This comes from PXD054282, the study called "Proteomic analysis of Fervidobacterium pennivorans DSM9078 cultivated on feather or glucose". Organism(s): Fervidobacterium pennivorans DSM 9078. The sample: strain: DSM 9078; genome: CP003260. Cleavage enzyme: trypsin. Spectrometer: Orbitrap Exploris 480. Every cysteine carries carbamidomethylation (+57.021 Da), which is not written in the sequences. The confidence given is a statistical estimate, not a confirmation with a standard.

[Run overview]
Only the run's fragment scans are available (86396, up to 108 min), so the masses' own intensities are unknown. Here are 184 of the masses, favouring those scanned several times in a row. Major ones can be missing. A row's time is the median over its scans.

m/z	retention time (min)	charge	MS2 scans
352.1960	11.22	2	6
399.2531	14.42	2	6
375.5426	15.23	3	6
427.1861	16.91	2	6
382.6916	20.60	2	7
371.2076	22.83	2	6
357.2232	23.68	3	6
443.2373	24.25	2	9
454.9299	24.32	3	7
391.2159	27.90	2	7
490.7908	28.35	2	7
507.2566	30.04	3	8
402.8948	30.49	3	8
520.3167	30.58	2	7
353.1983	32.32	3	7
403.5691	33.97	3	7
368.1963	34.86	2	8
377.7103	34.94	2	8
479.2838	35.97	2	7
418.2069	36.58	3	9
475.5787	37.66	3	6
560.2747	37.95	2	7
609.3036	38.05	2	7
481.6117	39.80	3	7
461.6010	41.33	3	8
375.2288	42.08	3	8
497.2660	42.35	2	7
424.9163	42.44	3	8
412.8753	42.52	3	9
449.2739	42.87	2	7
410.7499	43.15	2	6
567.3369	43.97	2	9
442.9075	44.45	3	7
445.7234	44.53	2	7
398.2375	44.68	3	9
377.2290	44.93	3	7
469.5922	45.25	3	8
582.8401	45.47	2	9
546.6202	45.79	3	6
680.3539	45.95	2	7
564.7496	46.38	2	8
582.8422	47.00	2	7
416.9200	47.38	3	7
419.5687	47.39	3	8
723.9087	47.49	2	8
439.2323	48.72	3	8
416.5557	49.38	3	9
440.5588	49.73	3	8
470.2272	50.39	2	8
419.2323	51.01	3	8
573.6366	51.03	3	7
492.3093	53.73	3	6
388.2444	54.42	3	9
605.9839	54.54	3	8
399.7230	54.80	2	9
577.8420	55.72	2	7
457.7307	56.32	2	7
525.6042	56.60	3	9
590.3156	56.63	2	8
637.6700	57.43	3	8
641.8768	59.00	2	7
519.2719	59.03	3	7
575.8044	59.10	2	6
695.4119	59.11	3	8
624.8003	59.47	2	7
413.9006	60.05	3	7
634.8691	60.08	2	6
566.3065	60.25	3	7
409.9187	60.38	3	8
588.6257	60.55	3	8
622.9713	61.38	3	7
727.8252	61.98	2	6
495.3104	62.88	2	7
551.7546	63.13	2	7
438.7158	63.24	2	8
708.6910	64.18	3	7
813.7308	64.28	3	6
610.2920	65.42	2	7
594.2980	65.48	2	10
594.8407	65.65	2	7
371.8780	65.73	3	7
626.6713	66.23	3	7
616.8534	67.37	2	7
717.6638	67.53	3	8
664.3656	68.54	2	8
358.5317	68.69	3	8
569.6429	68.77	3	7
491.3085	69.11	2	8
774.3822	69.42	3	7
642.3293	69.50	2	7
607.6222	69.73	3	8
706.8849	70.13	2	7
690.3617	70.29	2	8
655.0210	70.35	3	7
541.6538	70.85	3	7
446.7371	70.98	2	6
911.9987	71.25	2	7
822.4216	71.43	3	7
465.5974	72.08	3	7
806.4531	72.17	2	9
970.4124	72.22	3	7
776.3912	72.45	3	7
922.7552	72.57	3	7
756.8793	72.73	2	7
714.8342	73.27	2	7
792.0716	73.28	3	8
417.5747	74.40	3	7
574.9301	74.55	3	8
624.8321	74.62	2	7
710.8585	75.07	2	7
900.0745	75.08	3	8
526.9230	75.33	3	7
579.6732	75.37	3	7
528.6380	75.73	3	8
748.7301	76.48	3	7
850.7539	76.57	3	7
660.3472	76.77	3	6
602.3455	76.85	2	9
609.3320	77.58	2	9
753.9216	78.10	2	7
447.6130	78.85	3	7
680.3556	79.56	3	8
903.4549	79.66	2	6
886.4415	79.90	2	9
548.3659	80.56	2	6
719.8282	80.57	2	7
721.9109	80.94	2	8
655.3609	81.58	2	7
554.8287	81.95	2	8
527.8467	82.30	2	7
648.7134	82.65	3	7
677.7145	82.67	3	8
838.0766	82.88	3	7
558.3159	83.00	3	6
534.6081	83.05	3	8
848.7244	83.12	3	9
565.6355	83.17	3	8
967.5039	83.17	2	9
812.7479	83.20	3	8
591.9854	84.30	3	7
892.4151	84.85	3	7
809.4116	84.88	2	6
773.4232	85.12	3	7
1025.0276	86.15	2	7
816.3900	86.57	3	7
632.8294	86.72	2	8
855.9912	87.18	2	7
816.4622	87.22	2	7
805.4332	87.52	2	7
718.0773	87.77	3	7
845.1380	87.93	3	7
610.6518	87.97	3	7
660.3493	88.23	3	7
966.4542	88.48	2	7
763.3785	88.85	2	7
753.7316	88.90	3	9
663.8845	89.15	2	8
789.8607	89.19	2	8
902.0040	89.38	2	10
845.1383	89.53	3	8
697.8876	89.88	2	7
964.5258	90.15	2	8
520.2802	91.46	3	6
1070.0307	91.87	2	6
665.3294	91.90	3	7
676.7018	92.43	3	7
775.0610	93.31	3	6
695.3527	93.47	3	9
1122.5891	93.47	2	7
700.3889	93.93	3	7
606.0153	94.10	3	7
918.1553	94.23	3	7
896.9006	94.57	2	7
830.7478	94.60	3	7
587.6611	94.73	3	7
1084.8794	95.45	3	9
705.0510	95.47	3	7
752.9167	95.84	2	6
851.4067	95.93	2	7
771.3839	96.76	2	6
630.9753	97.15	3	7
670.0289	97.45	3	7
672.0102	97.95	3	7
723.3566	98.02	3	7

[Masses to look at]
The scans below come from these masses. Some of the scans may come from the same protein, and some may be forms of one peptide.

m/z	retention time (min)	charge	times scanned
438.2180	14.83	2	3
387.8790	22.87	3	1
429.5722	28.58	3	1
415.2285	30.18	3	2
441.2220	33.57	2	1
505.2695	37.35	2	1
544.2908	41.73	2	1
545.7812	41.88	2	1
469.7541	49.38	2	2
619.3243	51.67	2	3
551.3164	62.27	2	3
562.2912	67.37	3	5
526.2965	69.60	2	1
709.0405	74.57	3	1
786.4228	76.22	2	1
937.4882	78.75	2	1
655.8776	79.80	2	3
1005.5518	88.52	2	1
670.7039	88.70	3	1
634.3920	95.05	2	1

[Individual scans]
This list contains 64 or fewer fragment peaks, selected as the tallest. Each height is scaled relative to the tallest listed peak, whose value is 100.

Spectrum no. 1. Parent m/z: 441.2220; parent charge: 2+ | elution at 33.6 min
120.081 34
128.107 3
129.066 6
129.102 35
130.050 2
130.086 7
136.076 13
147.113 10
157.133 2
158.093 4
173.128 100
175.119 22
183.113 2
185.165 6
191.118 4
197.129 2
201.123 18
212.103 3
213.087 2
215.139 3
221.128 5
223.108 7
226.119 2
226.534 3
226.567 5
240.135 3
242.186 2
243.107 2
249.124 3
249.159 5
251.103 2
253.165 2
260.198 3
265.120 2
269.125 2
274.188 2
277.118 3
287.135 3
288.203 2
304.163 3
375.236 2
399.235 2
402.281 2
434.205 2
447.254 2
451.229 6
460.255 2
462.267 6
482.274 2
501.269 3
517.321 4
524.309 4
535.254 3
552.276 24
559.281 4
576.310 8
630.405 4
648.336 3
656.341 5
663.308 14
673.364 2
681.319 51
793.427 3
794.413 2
Fragment matches: 175.119: y1 +R, 304.163: y2 +E, 451.229: y3 +F, 552.276: y4 +T, 681.319: y5 +E, 201.123: b2 +SL, 158.093: y1-17, 287.135: y2-17, 434.205: y3-17, 535.254: y4-17, 663.308: y5-18, 183.113: b2-18, 173.128: a2, 221.128: int(TF-28), 249.124: int(TF), 277.118: int(FE), 120.081: immonium F
Candidates:
- SLETFER: 99%
Protein: Methyl-accepting chemotaxis protein (Ferpe_1352, H9UD36)
Another precursor seems to contribute: GSKIDFPNSTVR/3 at m/z 440.90, with 274.188: y2, 375.236: y3, 462.267: y4, 501.269: b5, 576.310: y5, 648.336: b6, 673.364: y6

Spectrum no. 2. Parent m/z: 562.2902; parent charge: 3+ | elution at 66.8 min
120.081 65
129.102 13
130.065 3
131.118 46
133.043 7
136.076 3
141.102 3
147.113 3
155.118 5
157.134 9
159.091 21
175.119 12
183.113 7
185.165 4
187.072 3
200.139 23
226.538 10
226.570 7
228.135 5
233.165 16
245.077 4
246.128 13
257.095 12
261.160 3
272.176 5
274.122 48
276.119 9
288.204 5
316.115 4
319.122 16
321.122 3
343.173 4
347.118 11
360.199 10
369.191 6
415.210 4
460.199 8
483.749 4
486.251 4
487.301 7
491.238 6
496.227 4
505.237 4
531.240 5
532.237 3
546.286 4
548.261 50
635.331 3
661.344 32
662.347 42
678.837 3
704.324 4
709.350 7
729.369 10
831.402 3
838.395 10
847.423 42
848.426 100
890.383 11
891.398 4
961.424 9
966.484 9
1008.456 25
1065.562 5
Fragment matches: 175.119: y1 +R, 288.204: y2 +L, 546.286: y4 +EE, 709.350: y5 +Y, 838.395: y6 +E, 966.484: y7 +K, 483.749: y7^2, 1065.562: y8 +V, 635.331: y10^2 +GF, 678.837: y11^2 +S, 729.369: y12^2 +T, 228.135: b2 +NI, 200.139: a2, 120.081: immonium F, 136.076: immonium Y
Candidates:
- NITSGFVKEYEELR: 99%
Protein: Methyl-accepting chemotaxis protein (Ferpe_1352, H9UD36)
Another precursor seems to contribute: ICWLGMGQR/2 at m/z 560.77, with 274.122: b2, 360.199: y3, 460.199: b3, 491.238: y4, 548.261: y5, 661.344: y6, 847.423: y7

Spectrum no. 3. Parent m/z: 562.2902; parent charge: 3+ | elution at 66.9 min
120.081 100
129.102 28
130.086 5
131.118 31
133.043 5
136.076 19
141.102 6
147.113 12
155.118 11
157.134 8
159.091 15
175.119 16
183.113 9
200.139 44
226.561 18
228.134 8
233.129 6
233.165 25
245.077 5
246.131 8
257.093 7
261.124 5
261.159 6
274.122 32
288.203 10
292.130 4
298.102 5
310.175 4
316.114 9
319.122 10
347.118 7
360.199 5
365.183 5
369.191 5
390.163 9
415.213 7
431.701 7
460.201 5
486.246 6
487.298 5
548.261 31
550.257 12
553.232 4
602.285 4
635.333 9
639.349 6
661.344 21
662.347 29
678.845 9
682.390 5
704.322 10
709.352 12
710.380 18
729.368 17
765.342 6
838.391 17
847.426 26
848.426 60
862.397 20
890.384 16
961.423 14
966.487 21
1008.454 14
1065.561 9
The same precursor as scan 2 and at about the same time. Shared peaks include that scan's y2, y5, y6, y7, y8, y10^2, y11^2 and y12^2.
Fragment matches: 175.119: y1 +R, 288.203: y2 +L, 709.352: y5 +YEE, 838.391: y6 +E, 966.487: y7 +K, 1065.561: y8 +V, 635.333: y10^2 +GF, 678.845: y11^2 +S, 729.368: y12^2 +T, 228.134: b2 +NI, 200.139: a2, 292.130: int(SGF), 120.081: immonium F, 136.076: immonium Y
Candidates:
- NITSGFVKEYEELR: 99%
Protein: Methyl-accepting chemotaxis protein (Ferpe_1352, H9UD36)
Another precursor seems to contribute: FLEDAFAGESMAHMK/3 at m/z 561.92, with 147.113: y1, 261.159: b2, 415.213: y3, 486.246: y4, 704.322: y6, 890.384: y8, 961.423: y9

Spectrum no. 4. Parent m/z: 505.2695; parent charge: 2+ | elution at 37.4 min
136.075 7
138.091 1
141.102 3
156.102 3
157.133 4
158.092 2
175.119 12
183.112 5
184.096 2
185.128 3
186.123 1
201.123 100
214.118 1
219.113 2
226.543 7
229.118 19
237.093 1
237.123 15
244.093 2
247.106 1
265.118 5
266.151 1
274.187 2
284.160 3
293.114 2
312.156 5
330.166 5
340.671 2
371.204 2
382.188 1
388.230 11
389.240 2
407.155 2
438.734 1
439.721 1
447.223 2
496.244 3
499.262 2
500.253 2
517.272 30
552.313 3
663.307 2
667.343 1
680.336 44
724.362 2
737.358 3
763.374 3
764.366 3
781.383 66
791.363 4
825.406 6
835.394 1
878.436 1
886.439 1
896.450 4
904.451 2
Fragment matches: 175.119: y1 +R, 552.313: y4 +LTY, 667.343: y5 +D, 724.362: y6 +G, 825.406: y7 +T, 896.450: y8 +A, 185.128: b2 +IA, 158.092: y1-17, 878.436: y8-18, 439.721: y8-18^2, 157.133: a2, 136.075: immonium Y
Candidates:
- IATGDLTYR: 90%
Protein: Methyl-accepting chemotaxis protein (Ferpe_1352, H9UD36)

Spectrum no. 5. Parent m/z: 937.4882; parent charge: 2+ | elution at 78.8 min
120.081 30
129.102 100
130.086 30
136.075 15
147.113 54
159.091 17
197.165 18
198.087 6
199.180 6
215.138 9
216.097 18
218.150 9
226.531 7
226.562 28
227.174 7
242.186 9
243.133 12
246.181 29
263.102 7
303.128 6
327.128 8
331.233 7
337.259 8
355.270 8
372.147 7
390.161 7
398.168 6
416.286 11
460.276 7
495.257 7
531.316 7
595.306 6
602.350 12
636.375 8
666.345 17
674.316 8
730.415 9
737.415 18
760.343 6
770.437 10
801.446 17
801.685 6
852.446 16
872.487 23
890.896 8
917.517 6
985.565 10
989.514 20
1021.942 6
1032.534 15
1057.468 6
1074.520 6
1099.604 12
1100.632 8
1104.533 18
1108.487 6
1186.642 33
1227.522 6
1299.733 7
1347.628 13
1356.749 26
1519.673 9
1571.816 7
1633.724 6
Fragment matches: 147.113: y1 +K, 218.150: y2 +A, 331.233: y3 +L, 460.276: y4 +E, 531.316: y5 +A, 602.350: y6 +A, 730.415: y7 +Q, 801.446: y8 +A, 872.487: y9 +A, 985.565: y10 +L, 1099.604: y11 +N, 1186.642: y12 +S, 1299.733: y13 +L, 1356.749: y14 +G, 303.128: b3 +SSQ, 390.161: b4 +S, 129.102: y1-18, 130.086: y1-17, 372.147: b4-18
Candidates:
- SSQSQGLSNLAAQAAELAK: 98%
Protein: Methyl-accepting chemotaxis protein (Ferpe_1352, H9UD36)

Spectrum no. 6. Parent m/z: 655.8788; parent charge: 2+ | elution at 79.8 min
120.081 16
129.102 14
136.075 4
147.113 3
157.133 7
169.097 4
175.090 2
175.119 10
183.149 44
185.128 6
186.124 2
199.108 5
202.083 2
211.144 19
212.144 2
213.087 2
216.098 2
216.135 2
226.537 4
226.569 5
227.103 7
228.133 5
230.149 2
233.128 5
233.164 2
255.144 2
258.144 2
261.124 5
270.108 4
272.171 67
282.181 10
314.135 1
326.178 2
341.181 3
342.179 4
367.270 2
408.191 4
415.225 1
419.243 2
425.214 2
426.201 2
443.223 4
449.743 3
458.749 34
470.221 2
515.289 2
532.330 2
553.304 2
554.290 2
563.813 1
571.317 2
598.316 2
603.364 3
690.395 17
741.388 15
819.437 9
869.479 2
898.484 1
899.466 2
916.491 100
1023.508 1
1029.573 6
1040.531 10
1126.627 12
Fragment matches: 175.119: y1 +R, 419.243: y3 +ML, 532.330: y4 +L, 603.364: y5 +A, 690.395: y6 +S, 819.437: y7 +E, 916.491: y8 +P, 458.749: y8^2, 1029.573: y9 +L, 515.289: y9^2, 1126.627: y10 +P, 563.813: y10^2, 185.128: b2 +LA, 282.181: b3 +P, 898.484: y8-18, 899.466: y8-17, 449.743: y8-18^2, 157.133: a2, 169.097: int(AP), 183.149: int(PL-28), 199.108: int(PE-28), 211.144: int(PL), 227.103: int(PE), 314.135: int(PES)
Candidates:
- LAPLPESALMLR: 99%
Protein: Methyl-accepting chemotaxis protein (Ferpe_1352, H9UD36)

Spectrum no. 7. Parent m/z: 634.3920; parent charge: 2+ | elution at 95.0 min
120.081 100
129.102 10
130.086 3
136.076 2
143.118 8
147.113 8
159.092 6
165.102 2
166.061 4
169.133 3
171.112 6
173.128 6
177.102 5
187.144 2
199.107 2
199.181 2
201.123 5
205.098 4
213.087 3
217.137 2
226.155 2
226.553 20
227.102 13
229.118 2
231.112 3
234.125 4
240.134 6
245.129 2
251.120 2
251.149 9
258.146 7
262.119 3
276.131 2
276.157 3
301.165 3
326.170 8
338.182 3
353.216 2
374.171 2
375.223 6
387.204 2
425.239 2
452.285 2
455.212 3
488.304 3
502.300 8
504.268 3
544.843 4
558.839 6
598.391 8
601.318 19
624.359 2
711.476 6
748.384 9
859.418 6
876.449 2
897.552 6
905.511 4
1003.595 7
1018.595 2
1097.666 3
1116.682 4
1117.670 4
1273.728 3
Fragment matches: 147.113: y1 +K, 598.391: y6, 711.476: y7 +I, 897.552: y8 +W, 1097.666: y10 +SL, 171.112: b2 +AV, 258.146: b3 +S, 129.102: y1-18, 130.086: y1-17, 240.134: b3-18, 353.216: b4-18, 143.118: a2, 159.092: immonium W
Candidates:
- AVSLWIGPALLK: 99%
Protein: Methyl-accepting chemotaxis protein (Ferpe_1352, H9UD36)

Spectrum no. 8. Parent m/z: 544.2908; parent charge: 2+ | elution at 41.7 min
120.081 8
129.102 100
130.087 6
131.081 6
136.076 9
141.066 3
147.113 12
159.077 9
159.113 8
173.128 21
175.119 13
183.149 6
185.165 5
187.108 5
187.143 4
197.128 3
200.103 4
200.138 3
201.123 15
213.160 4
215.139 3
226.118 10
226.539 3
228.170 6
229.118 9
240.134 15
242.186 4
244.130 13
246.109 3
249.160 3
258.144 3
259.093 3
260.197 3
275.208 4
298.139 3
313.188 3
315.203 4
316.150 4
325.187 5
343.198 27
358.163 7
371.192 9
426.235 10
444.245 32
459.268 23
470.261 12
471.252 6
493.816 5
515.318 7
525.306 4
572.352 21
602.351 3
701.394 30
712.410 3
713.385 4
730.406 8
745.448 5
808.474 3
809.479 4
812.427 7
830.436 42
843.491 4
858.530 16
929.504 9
Fragment matches: 175.119: y1 +R, 459.268: y4 +GNI, 572.352: y5 +I, 701.394: y6 +E, 830.436: y7 +E, 929.504: y8 +V, 159.077: b2 +AS, 258.144: b3 +V, 812.427: y7-18, 141.066: b2-18, 240.134: b3-18, 131.081: a2, 298.139: int(SVE-18), 316.150: int(SVE), 358.163: int(VEE)
Candidates:
- ASVEEIGNIR: 99%
Protein: Methyl-accepting chemotaxis protein (Ferpe_1352, H9UD36)

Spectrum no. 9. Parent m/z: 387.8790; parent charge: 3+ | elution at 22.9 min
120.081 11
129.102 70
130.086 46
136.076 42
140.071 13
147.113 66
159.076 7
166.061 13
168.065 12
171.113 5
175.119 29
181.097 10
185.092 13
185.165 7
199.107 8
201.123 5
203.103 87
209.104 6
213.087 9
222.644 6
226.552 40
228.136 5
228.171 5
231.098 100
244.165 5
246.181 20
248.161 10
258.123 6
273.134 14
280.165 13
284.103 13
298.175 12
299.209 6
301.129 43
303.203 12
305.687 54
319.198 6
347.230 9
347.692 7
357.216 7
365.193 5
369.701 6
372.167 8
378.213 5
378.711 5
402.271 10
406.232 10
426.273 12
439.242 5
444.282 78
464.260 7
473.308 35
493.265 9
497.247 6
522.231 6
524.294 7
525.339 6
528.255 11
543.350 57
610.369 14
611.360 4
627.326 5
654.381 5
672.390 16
Fragment matches: 147.113: y1 +K, 248.161: y2 +T, 319.198: y3 +A, 406.232: y4 +S, 493.265: y5 +S, 439.242: y8^2 +RDL, 524.294: y10^2 +GI, 378.711: b7^2, 129.102: y1-18, 130.086: y1-17, 369.701: b7-18^2
Candidates:
- NGIRDLSSATK: 90%
Protein: Methyl-accepting chemotaxis protein (Ferpe_1352, H9UD36)

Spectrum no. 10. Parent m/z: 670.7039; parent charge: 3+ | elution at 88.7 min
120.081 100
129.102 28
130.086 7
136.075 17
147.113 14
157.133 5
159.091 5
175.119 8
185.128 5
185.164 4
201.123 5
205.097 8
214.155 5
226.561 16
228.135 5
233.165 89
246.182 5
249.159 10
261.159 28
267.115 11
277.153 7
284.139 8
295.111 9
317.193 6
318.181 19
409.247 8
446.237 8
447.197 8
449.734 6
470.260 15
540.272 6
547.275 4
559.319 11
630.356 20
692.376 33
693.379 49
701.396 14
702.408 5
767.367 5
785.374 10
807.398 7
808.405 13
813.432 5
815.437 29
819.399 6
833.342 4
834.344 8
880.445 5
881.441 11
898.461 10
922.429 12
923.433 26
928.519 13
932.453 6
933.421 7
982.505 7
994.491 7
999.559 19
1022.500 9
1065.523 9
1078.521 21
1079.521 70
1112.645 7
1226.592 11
Fragment matches: 175.119: y1 +R, 317.193: y3 +AA, 446.237: y4 +E, 559.319: y5 +I, 630.356: y6 +A, 701.396: y7 +A, 815.437: y8 +N, 928.519: y9 +L, 999.559: y10 +A, 1112.645: y11 +L, 785.374: b7, 898.461: b8 +L, 767.367: b7-18, 880.445: b8-18, 881.441: b8-17, 214.155: a2
Candidates:
- QIAEQTNLLALNAAIEAAR: 99%
Protein: Methyl-accepting chemotaxis protein (Ferpe_1352, H9UD36)
Another precursor seems to contribute: LFGVDDPWYVK/2 at m/z 669.84, with 147.113: y1, 246.182: y2, 261.159: b2, 318.181: b3, 409.247: y3, 692.376: y5, 807.398: y6, 922.429: y7, 1078.521: y9

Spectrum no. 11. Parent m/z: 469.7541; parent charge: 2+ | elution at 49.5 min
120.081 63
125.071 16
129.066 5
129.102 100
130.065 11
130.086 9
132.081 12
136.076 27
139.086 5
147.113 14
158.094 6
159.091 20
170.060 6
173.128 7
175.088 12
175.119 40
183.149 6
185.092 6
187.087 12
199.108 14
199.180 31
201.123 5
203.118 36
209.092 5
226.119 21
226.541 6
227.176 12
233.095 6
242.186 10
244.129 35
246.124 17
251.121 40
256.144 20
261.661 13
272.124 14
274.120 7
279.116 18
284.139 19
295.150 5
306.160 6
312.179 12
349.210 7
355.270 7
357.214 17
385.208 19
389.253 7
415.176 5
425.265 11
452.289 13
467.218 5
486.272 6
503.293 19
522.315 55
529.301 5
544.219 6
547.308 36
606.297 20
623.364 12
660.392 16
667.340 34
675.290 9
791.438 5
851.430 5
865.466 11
Fragment matches: 147.113: y1 +K, 349.210: y3 +TT, 547.308: y5 +PT, 660.392: y6 +I, 791.438: y7 +M, 279.116: b2 +FM, 129.102: y1-18, 130.086: y1-17, 529.301: y5-18, 251.121: a2, 120.081: immonium F
Candidates:
- FMIPTTTK: 99%
Protein: Methyl-accepting chemotaxis protein (Ferpe_1352, H9UD36)

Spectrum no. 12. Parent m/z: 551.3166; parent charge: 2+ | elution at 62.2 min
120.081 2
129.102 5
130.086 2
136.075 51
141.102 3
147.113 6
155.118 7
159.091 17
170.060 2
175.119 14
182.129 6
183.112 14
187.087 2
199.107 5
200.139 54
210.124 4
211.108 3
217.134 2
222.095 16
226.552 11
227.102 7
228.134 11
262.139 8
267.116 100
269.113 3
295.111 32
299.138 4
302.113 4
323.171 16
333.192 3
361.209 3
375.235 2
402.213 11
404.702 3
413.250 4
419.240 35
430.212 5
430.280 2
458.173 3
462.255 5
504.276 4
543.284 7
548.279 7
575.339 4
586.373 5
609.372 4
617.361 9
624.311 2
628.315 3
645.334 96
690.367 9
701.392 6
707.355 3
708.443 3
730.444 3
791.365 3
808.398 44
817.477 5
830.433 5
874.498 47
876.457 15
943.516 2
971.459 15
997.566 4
Fragment matches: 175.119: y1 +R, 375.235: y3 +TV, 504.276: y4 +E, 617.361: y5 +I, 730.444: y6 +I, 817.477: y7 +S, 874.498: y8 +G, 228.134: b2 +NI, 210.124: b2-18, 211.108: b2-17, 200.139: a2
Candidates:
- NIGSIIETVR: 99%
Protein: Methyl-accepting chemotaxis protein (Ferpe_1352, H9UD36)
Another precursor seems to contribute: MYYPEPFR/2 at m/z 551.75, with 295.111: b2, 419.240: y3, 458.173: b3, 548.279: y4, 645.334: y5, 808.398: y6, 971.459: y7

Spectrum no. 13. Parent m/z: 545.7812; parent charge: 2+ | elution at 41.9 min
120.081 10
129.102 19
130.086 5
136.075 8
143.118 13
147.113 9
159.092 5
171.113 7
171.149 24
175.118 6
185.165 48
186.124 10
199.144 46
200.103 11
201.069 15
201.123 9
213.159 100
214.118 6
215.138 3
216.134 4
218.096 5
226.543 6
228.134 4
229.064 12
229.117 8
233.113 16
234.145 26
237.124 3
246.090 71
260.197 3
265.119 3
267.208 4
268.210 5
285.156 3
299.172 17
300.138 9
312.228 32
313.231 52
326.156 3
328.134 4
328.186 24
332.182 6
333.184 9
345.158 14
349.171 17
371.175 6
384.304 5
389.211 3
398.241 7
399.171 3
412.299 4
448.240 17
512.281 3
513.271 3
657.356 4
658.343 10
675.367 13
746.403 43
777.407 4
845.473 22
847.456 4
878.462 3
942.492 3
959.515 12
Fragment matches: 147.113: y1 +K, 234.145: y2 +S, 349.171: y3 +D, 448.240: y4 +V, 675.367: y6 +QV, 746.403: y7 +A, 845.473: y8 +V, 959.515: y9 +N, 246.090: b2 +MN, 345.158: b3 +V, 129.102: y1-18, 130.086: y1-17, 216.134: y2-18, 657.356: y6-18, 658.343: y6-17, 942.492: y9-17, 229.064: b2-17, 328.134: b3-17, 399.171: b4-17, 218.096: a2, 285.156: int(NVA), 299.172: int(VAQ), 398.241: int(VAQV)
Candidates:
- MNVAQVVDSK: 99%
Protein: Methyl-accepting chemotaxis protein (Ferpe_1352, H9UD36)

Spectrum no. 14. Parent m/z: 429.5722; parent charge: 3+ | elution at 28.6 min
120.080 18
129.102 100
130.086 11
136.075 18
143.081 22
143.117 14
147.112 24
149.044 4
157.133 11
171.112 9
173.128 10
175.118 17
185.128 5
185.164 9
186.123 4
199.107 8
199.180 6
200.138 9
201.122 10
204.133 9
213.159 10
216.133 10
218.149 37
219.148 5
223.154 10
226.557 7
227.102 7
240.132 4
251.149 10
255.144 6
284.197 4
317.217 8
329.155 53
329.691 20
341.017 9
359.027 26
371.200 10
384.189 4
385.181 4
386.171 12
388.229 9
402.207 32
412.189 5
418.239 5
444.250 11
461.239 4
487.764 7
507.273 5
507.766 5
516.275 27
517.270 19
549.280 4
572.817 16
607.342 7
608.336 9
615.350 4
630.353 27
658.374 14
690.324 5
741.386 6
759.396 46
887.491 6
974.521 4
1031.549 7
Fragment matches: 175.118: y1 +R, 388.229: y3 +NV, 517.270: y4 +E, 630.353: y5 +L, 759.396: y6 +E, 887.491: y7 +K, 444.250: y7^2, 974.521: y8 +S, 487.764: y8^2, 1031.549: y9 +G, 516.275: y9^2, 572.817: y10^2 +L, 608.336: y11^2 +A, 143.081: b2 +AA, 371.200: y3-17, 741.386: y6-18, 507.766: y9-17^2
Candidates:
- AALGSKELENVR: 99%
Protein: Methyl-accepting chemotaxis protein (Ferpe_1352, H9UD36)

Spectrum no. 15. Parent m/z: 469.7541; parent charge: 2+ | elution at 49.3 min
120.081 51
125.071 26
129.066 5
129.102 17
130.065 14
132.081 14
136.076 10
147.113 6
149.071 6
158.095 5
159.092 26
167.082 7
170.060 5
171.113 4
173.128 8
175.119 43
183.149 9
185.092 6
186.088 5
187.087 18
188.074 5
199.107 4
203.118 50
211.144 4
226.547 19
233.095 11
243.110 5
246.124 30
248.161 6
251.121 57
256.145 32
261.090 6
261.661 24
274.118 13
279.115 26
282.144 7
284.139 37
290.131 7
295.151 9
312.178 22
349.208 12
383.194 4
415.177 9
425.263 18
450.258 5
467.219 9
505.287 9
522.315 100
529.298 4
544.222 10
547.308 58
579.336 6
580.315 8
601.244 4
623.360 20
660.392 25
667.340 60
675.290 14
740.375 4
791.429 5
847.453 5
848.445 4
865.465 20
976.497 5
The same precursor as scan 11 and at about the same time. The peaks in common include that scan's b2, y1, y3, y5, y6 and y7.
Fragment matches: 147.113: y1 +K, 248.161: y2 +T, 349.208: y3 +T, 450.258: y4 +T, 547.308: y5 +P, 660.392: y6 +I, 791.429: y7 +M, 279.115: b2 +FM, 129.102: y1-18, 529.298: y5-18, 251.121: a2, 120.081: immonium F
Candidates:
- FMIPTTTK: 99%
Protein: Methyl-accepting chemotaxis protein (Ferpe_1352, H9UD36)

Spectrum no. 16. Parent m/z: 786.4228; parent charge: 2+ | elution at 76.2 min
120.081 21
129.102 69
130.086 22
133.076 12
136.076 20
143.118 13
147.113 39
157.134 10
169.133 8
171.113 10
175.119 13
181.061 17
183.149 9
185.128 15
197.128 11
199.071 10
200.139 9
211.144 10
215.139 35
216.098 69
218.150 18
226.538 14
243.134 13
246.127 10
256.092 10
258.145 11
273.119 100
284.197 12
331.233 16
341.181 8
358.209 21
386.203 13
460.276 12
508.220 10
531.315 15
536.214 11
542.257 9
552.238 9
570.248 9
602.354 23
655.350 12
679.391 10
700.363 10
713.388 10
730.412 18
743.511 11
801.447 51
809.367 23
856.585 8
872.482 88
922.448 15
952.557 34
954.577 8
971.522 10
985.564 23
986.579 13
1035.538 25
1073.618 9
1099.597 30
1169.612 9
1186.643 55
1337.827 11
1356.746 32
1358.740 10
Against scan 5, the neutral mass is about 302.13 Da lighter. Recurring here: scan 5's y5, y6, y7, y8, y9, y10, y12 and y14.
Fragment matches: 147.113: y1 +K, 218.150: y2 +A, 331.233: y3 +L, 460.276: y4 +E, 531.315: y5 +A, 602.354: y6 +A, 730.412: y7 +Q, 801.447: y8 +A, 872.482: y9 +A, 985.564: y10 +L, 1186.643: y12 +SN, 1356.746: y14 +GL, 216.098: b2 +SQ, 273.119: b3 +G, 386.203: b4 +L, 700.363: b7 +SNL, 129.102: y1-18, 130.086: y1-17, 200.139: y2-18, 713.388: y7-17, 1169.612: y12-17, 199.071: b2-17, 256.092: b3-17, 570.248: b6-17, 358.209: a4, 143.118: int(GL-28), 157.134: int(LA-28), 171.113: int(GL), 185.128: int(LA), 215.139: int(EL-28), 243.134: int(EL), 258.145: int(GLS)
Candidates:
- SQGLSNLAAQAAELAK: 99%
Protein: Methyl-accepting chemotaxis protein (Ferpe_1352, H9UD36)

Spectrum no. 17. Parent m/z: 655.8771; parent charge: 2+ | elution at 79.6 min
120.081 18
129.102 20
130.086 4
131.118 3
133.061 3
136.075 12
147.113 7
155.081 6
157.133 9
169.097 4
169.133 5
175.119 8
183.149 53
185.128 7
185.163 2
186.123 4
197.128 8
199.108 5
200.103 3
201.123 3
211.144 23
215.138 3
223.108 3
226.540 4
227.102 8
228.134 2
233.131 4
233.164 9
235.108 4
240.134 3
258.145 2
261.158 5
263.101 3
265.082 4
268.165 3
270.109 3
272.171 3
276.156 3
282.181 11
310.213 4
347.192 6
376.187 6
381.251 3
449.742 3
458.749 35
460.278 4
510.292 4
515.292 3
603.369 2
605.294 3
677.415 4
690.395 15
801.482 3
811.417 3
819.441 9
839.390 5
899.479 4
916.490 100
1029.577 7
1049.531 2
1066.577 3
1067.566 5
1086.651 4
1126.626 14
The same precursor as scan 6 and at about the same time. Recurring here: scan 6's y5, y6, y7, y8, y8^2, y9, y9^2 and y10.
Fragment matches: 175.119: y1 +R, 603.369: y5, 690.395: y6 +S, 819.441: y7 +E, 916.490: y8 +P, 458.749: y8^2, 1029.577: y9 +L, 515.292: y9^2, 1126.626: y10 +P, 185.128: b2 +LA, 282.181: b3 +P, 449.742: y8-18^2, 157.133: a2, 169.097: int(AP), 183.149: int(PL-28), 199.108: int(PE-28), 211.144: int(PL), 227.102: int(PE)
Candidates:
- LAPLPESALMLR: 99%
Protein: Methyl-accepting chemotaxis protein (Ferpe_1352, H9UD36)

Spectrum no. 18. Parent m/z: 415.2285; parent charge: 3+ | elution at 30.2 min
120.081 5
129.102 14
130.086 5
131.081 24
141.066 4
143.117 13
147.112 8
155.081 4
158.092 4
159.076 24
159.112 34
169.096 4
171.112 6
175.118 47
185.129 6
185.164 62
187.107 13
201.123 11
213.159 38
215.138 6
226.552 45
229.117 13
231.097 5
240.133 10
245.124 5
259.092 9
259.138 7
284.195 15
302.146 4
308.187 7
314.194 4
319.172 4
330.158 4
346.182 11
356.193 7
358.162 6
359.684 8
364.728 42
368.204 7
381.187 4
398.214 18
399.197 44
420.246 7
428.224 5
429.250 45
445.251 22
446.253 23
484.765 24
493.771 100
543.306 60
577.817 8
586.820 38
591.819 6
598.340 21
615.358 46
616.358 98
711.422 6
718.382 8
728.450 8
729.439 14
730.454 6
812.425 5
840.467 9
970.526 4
Compared with scan 8, this peptide measures about 156.10 Da heavier. The peaks in common include that scan's b2 and y1. Shifted by that mass: that scan's y5 to 728.450 (y6 here).
Fragment matches: 175.118: y1 +R, 308.187: y5^2, 728.450: y6 +I, 364.728: y6^2, 429.250: y7^2 +E, 493.771: y8^2 +E, 543.306: y9^2 +V, 586.820: y10^2 +S, 159.076: b2 +AS, 158.092: y1-17, 314.194: y2-17, 598.340: y5-17, 711.422: y6-17, 840.467: y7-17, 420.246: y7-18^2, 484.765: y8-18^2, 577.817: y10-18^2, 141.066: b2-18, 240.133: b3-18, 131.081: a2, 143.117: int(IG-28), 159.112: int(SV-28), 169.096: int(SV-18), 171.112: int(IG), 187.107: int(SV), 201.123: int(VE-28), 229.117: int(VE), 231.097: int(EE-28), 259.092: int(EE), 358.162: int(VEE)
Candidates:
- ASVEEIGNIRR: 99%
Protein: Methyl-accepting chemotaxis protein (Ferpe_1352, H9UD36)
Another precursor seems to contribute: VLAVVGNR/2 at m/z 414.26, with 213.159: b2, 284.195: b3, 346.182: y3, 445.251: y4, 615.358: y6

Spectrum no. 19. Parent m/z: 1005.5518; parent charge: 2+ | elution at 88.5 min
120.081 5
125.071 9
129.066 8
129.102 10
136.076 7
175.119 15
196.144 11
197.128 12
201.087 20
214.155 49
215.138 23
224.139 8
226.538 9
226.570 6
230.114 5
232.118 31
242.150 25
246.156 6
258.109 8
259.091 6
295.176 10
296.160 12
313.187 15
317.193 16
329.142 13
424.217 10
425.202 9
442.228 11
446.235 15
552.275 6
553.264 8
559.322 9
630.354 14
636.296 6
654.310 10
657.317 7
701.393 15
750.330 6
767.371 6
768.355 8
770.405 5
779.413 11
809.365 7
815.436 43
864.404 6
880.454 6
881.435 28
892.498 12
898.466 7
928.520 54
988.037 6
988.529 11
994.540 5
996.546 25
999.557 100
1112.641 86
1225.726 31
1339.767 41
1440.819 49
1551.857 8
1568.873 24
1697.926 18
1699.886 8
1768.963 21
Same neutral mass as scan 10, in a different charge state and at about the same time. The peaks in common include scan 10's y4, y5, y6, y7, y8, y9, y10 and y11.
Fragment matches: 175.119: y1 +R, 246.156: y2 +A, 317.193: y3 +A, 446.235: y4 +E, 559.322: y5 +I, 630.354: y6 +A, 701.393: y7 +A, 815.436: y8 +N, 928.520: y9 +L, 999.557: y10 +A, 1112.641: y11 +L, 1225.726: y12 +L, 1339.767: y13 +N, 1440.819: y14 +T, 1568.873: y15 +Q, 1697.926: y16 +E, 1768.963: y17 +A, 242.150: b2 +QI, 313.187: b3 +A, 442.228: b4 +E, 898.466: b8, 1551.857: y15-17, 224.139: b2-18, 295.176: b3-18, 296.160: b3-17, 424.217: b4-18, 425.202: b4-17, 552.275: b5-18, 553.264: b5-17, 654.310: b6-17, 767.371: b7-18, 768.355: b7-17, 880.454: b8-18, 881.435: b8-17, 214.155: a2, 996.546: precursor-18^2, 201.087: int(AE), 230.114: int(QT), 258.109: int(EQ), 329.142: int(AEQ)
Candidates:
- QIAEQTNLLALNAAIEAAR: 99%
Protein: Methyl-accepting chemotaxis protein (Ferpe_1352, H9UD36)

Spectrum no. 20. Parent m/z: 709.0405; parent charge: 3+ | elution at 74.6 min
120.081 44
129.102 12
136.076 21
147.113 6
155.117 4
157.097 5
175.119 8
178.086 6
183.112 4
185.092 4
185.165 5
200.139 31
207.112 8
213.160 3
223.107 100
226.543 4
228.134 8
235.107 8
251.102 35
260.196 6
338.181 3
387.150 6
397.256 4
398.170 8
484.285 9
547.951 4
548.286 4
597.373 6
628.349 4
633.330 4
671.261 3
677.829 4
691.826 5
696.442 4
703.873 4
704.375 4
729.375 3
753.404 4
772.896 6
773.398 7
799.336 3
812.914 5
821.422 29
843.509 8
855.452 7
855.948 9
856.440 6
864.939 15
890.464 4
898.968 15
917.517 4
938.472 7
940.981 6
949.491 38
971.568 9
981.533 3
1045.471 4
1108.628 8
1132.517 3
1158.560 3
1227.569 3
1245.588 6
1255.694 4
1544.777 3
Against scan 2, the neutral mass is about 440.25 Da heavier. The peaks in common include that scan's b2 and y1. Shifted by that mass, divided by the ion's charge: scan 2's y7^2 to 703.873 (y11^2 here), y10^2 to 855.452 (y14^2 here), y11^2 to 898.968 (y15^2 here), y12^2 to 949.491 (y16^2 here).
Fragment matches: 175.119: y1 +R, 703.873: y11^2, 753.404: y12^2 +V, 855.452: y14^2 +GF, 898.968: y15^2 +S, 949.491: y16^2 +T, 633.330: y16^3, 228.134: b2 +NI, 940.981: y16-17^2, 200.139: a2, 120.081: immonium F, 136.076: immonium Y, 704.375: y11^2 M+1, 855.948: y14^2 M+1
Candidates:
- NITSGFVKEYEELRNGIR: 90%
Protein: Methyl-accepting chemotaxis protein (Ferpe_1352, H9UD36)
Another precursor seems to contribute: SYFSPSSDFHQFVISHIK/3 at m/z 709.35, with 147.113: y1, 251.102: b2, 260.196: y2, 397.256: y3, 398.170: b3, 484.285: y4, 597.373: y5, 696.442: y6, 843.509: y7, 971.568: y8, 1108.628: y9, 1255.694: y10, 1544.777: y13

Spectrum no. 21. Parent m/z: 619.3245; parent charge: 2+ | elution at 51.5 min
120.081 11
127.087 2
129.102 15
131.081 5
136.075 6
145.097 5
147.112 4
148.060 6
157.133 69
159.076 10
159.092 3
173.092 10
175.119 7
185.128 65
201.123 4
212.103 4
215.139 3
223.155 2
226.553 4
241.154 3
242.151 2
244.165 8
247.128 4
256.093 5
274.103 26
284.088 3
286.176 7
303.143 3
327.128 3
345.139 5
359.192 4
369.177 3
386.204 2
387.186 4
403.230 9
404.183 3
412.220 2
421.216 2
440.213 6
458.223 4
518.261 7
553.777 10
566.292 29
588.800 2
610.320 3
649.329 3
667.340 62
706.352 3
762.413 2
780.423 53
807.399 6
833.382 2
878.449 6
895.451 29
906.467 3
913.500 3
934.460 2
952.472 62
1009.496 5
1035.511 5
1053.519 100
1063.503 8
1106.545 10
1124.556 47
Compared with scan 4, the neutral mass is about 228.11 Da heavier. Recurring here: scan 4's b2. Moved by the same mass: scan 4's y1 to 403.230 (y3 here), y4 to 780.423 (y6 here), y5 to 895.451 (y7 here), y6 to 952.472 (y8 here), y7 to 1053.519 (y9 here).
Fragment matches: 148.060: y1 +E, 247.128: y2 +V, 403.230: y3 +R, 566.292: y4 +Y, 667.340: y5 +T, 780.423: y6 +L, 895.451: y7 +D, 952.472: y8 +G, 1053.519: y9 +T, 1124.556: y10 +A, 185.128: b2 +IA, 286.176: b3 +T, 458.223: b5 +GD, 386.204: y3-17, 649.329: y5-18, 762.413: y6-18, 934.460: y8-18, 1035.511: y9-18, 518.261: y9-18^2, 1106.545: y10-18, 553.777: y10-18^2, 440.213: b5-18, 157.133: a2, 610.320: precursor-18^2, 131.081: int(TG-28), 145.097: int(AT-28), 159.076: int(TG), 173.092: int(AT), 215.139: int(LT), 256.093: int(TGD-18), 274.103: int(TGD), 345.139: int(ATGD), 387.186: int(TGDL), 421.216: int(TYR), 136.075: immonium Y
Candidates:
- IATGDLTYRVE: 99%
Protein: Methyl-accepting chemotaxis protein (Ferpe_1352, H9UD36)

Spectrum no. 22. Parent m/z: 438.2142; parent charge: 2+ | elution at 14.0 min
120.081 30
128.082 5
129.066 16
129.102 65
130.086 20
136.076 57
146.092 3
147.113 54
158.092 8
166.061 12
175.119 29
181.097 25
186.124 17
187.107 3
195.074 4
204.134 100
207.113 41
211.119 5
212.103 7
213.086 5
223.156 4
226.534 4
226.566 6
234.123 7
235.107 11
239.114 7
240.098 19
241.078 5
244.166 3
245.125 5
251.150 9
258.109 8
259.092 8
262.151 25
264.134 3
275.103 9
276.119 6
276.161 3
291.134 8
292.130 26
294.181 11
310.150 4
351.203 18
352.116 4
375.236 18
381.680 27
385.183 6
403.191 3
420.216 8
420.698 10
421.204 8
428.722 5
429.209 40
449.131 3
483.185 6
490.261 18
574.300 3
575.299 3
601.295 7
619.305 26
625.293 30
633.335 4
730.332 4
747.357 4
Fragment matches: 175.119: y1 +R, 262.151: y2 +S, 375.236: y3 +I, 490.261: y4 +D, 619.305: y5 +E, 747.357: y6 +Q, 158.092: y1-17, 245.125: y2-17, 601.295: y5-18, 730.332: y6-17, 239.114: b2-18, 240.098: b2-17, 483.185: b4-18, 429.209: precursor-18^2
Candidates:
- QQEDISR: 99%
Protein: Methyl-accepting chemotaxis protein (Ferpe_1352, H9UD36)

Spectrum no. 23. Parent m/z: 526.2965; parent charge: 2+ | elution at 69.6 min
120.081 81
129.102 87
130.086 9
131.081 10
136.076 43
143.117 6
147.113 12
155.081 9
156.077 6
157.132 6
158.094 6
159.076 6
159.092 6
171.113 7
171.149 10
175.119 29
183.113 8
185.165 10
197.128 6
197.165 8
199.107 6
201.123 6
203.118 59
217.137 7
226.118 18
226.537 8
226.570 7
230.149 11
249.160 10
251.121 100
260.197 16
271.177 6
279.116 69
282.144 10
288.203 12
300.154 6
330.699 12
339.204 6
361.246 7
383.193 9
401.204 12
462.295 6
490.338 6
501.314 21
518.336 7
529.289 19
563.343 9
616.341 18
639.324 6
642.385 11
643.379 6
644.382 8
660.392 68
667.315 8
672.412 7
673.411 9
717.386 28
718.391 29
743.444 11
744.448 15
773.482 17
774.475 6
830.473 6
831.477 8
Relative to scan 11, the neutral mass is about 113.08 Da heavier. The peaks in common include that scan's b2. Moved by the same mass: scan 11's y1 to 260.197 (y2 here), y3 to 462.295 (y4 here), y5 to 660.392 (y6 here), y6 to 773.482 (y7 here).
Fragment matches: 260.197: y2 +KL, 361.246: y3 +T, 462.295: y4 +T, 563.343: y5 +T, 660.392: y6 +P, 330.699: y6^2, 773.482: y7 +I, 279.116: b2 +FM, 642.385: y6-18, 643.379: y6-17, 251.121: a2, 282.144: int(PTT-18), 300.154: int(PTT), 401.204: int(PTTT), 120.081: immonium F
Candidates:
- FMIPTTTKL: 99%
Protein: Methyl-accepting chemotaxis protein (Ferpe_1352, H9UD36)

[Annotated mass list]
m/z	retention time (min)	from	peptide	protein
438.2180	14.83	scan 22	QQEDISR	Methyl-accepting chemotaxis protein (H9UD36)
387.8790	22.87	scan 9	NGIRDLSSATK	Methyl-accepting chemotaxis protein (H9UD36)
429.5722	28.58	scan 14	AALGSKELENVR	Methyl-accepting chemotaxis protein (H9UD36)
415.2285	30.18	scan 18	ASVEEIGNIRR	Methyl-accepting chemotaxis protein (H9UD36)
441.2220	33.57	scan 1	SLETFER	Methyl-accepting chemotaxis protein (H9UD36)
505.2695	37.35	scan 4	IATGDLTYR	Methyl-accepting chemotaxis protein (H9UD36)
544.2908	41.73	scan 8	ASVEEIGNIR	Methyl-accepting chemotaxis protein (H9UD36)
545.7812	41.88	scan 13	MNVAQVVDSK	Methyl-accepting chemotaxis protein (H9UD36)
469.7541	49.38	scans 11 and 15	FMIPTTTK	Methyl-accepting chemotaxis protein (H9UD36)
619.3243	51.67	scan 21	IATGDLTYRVE	Methyl-accepting chemotaxis protein (H9UD36)
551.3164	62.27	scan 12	NIGSIIETVR	Methyl-accepting chemotaxis protein (H9UD36)
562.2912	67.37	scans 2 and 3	NITSGFVKEYEELR	Methyl-accepting chemotaxis protein (H9UD36)
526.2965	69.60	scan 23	FMIPTTTKL	Methyl-accepting chemotaxis protein (H9UD36)
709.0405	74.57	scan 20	NITSGFVKEYEELRNGIR	Methyl-accepting chemotaxis protein (H9UD36)
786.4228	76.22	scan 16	SQGLSNLAAQAAELAK	Methyl-accepting chemotaxis protein (H9UD36)
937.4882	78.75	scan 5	SSQSQGLSNLAAQAAELAK	Methyl-accepting chemotaxis protein (H9UD36)
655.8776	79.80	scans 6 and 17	LAPLPESALMLR	Methyl-accepting chemotaxis protein (H9UD36)
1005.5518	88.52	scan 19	QIAEQTNLLALNAAIEAAR	Methyl-accepting chemotaxis protein (H9UD36)
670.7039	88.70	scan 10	QIAEQTNLLALNAAIEAAR	Methyl-accepting chemotaxis protein (H9UD36)
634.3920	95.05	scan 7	AVSLWIGPALLK	Methyl-accepting chemotaxis protein (H9UD36)

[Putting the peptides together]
- Scans 1, 2, 3, 4, 5, 6, 7, 8, 9, 10, 11, 12, 13, 14, 15, 16, 17, 18, 19, 20, 21, 22 and 23: 19 peptides of Methyl-accepting chemotaxis protein (Ferpe_1352, H9UD36). These scans cover residues 109-120, 142-151, 156-164, 170-181, 233-243, 281-287, 306-312, 328-346, 352-417 and 543-553 of its 574 residues.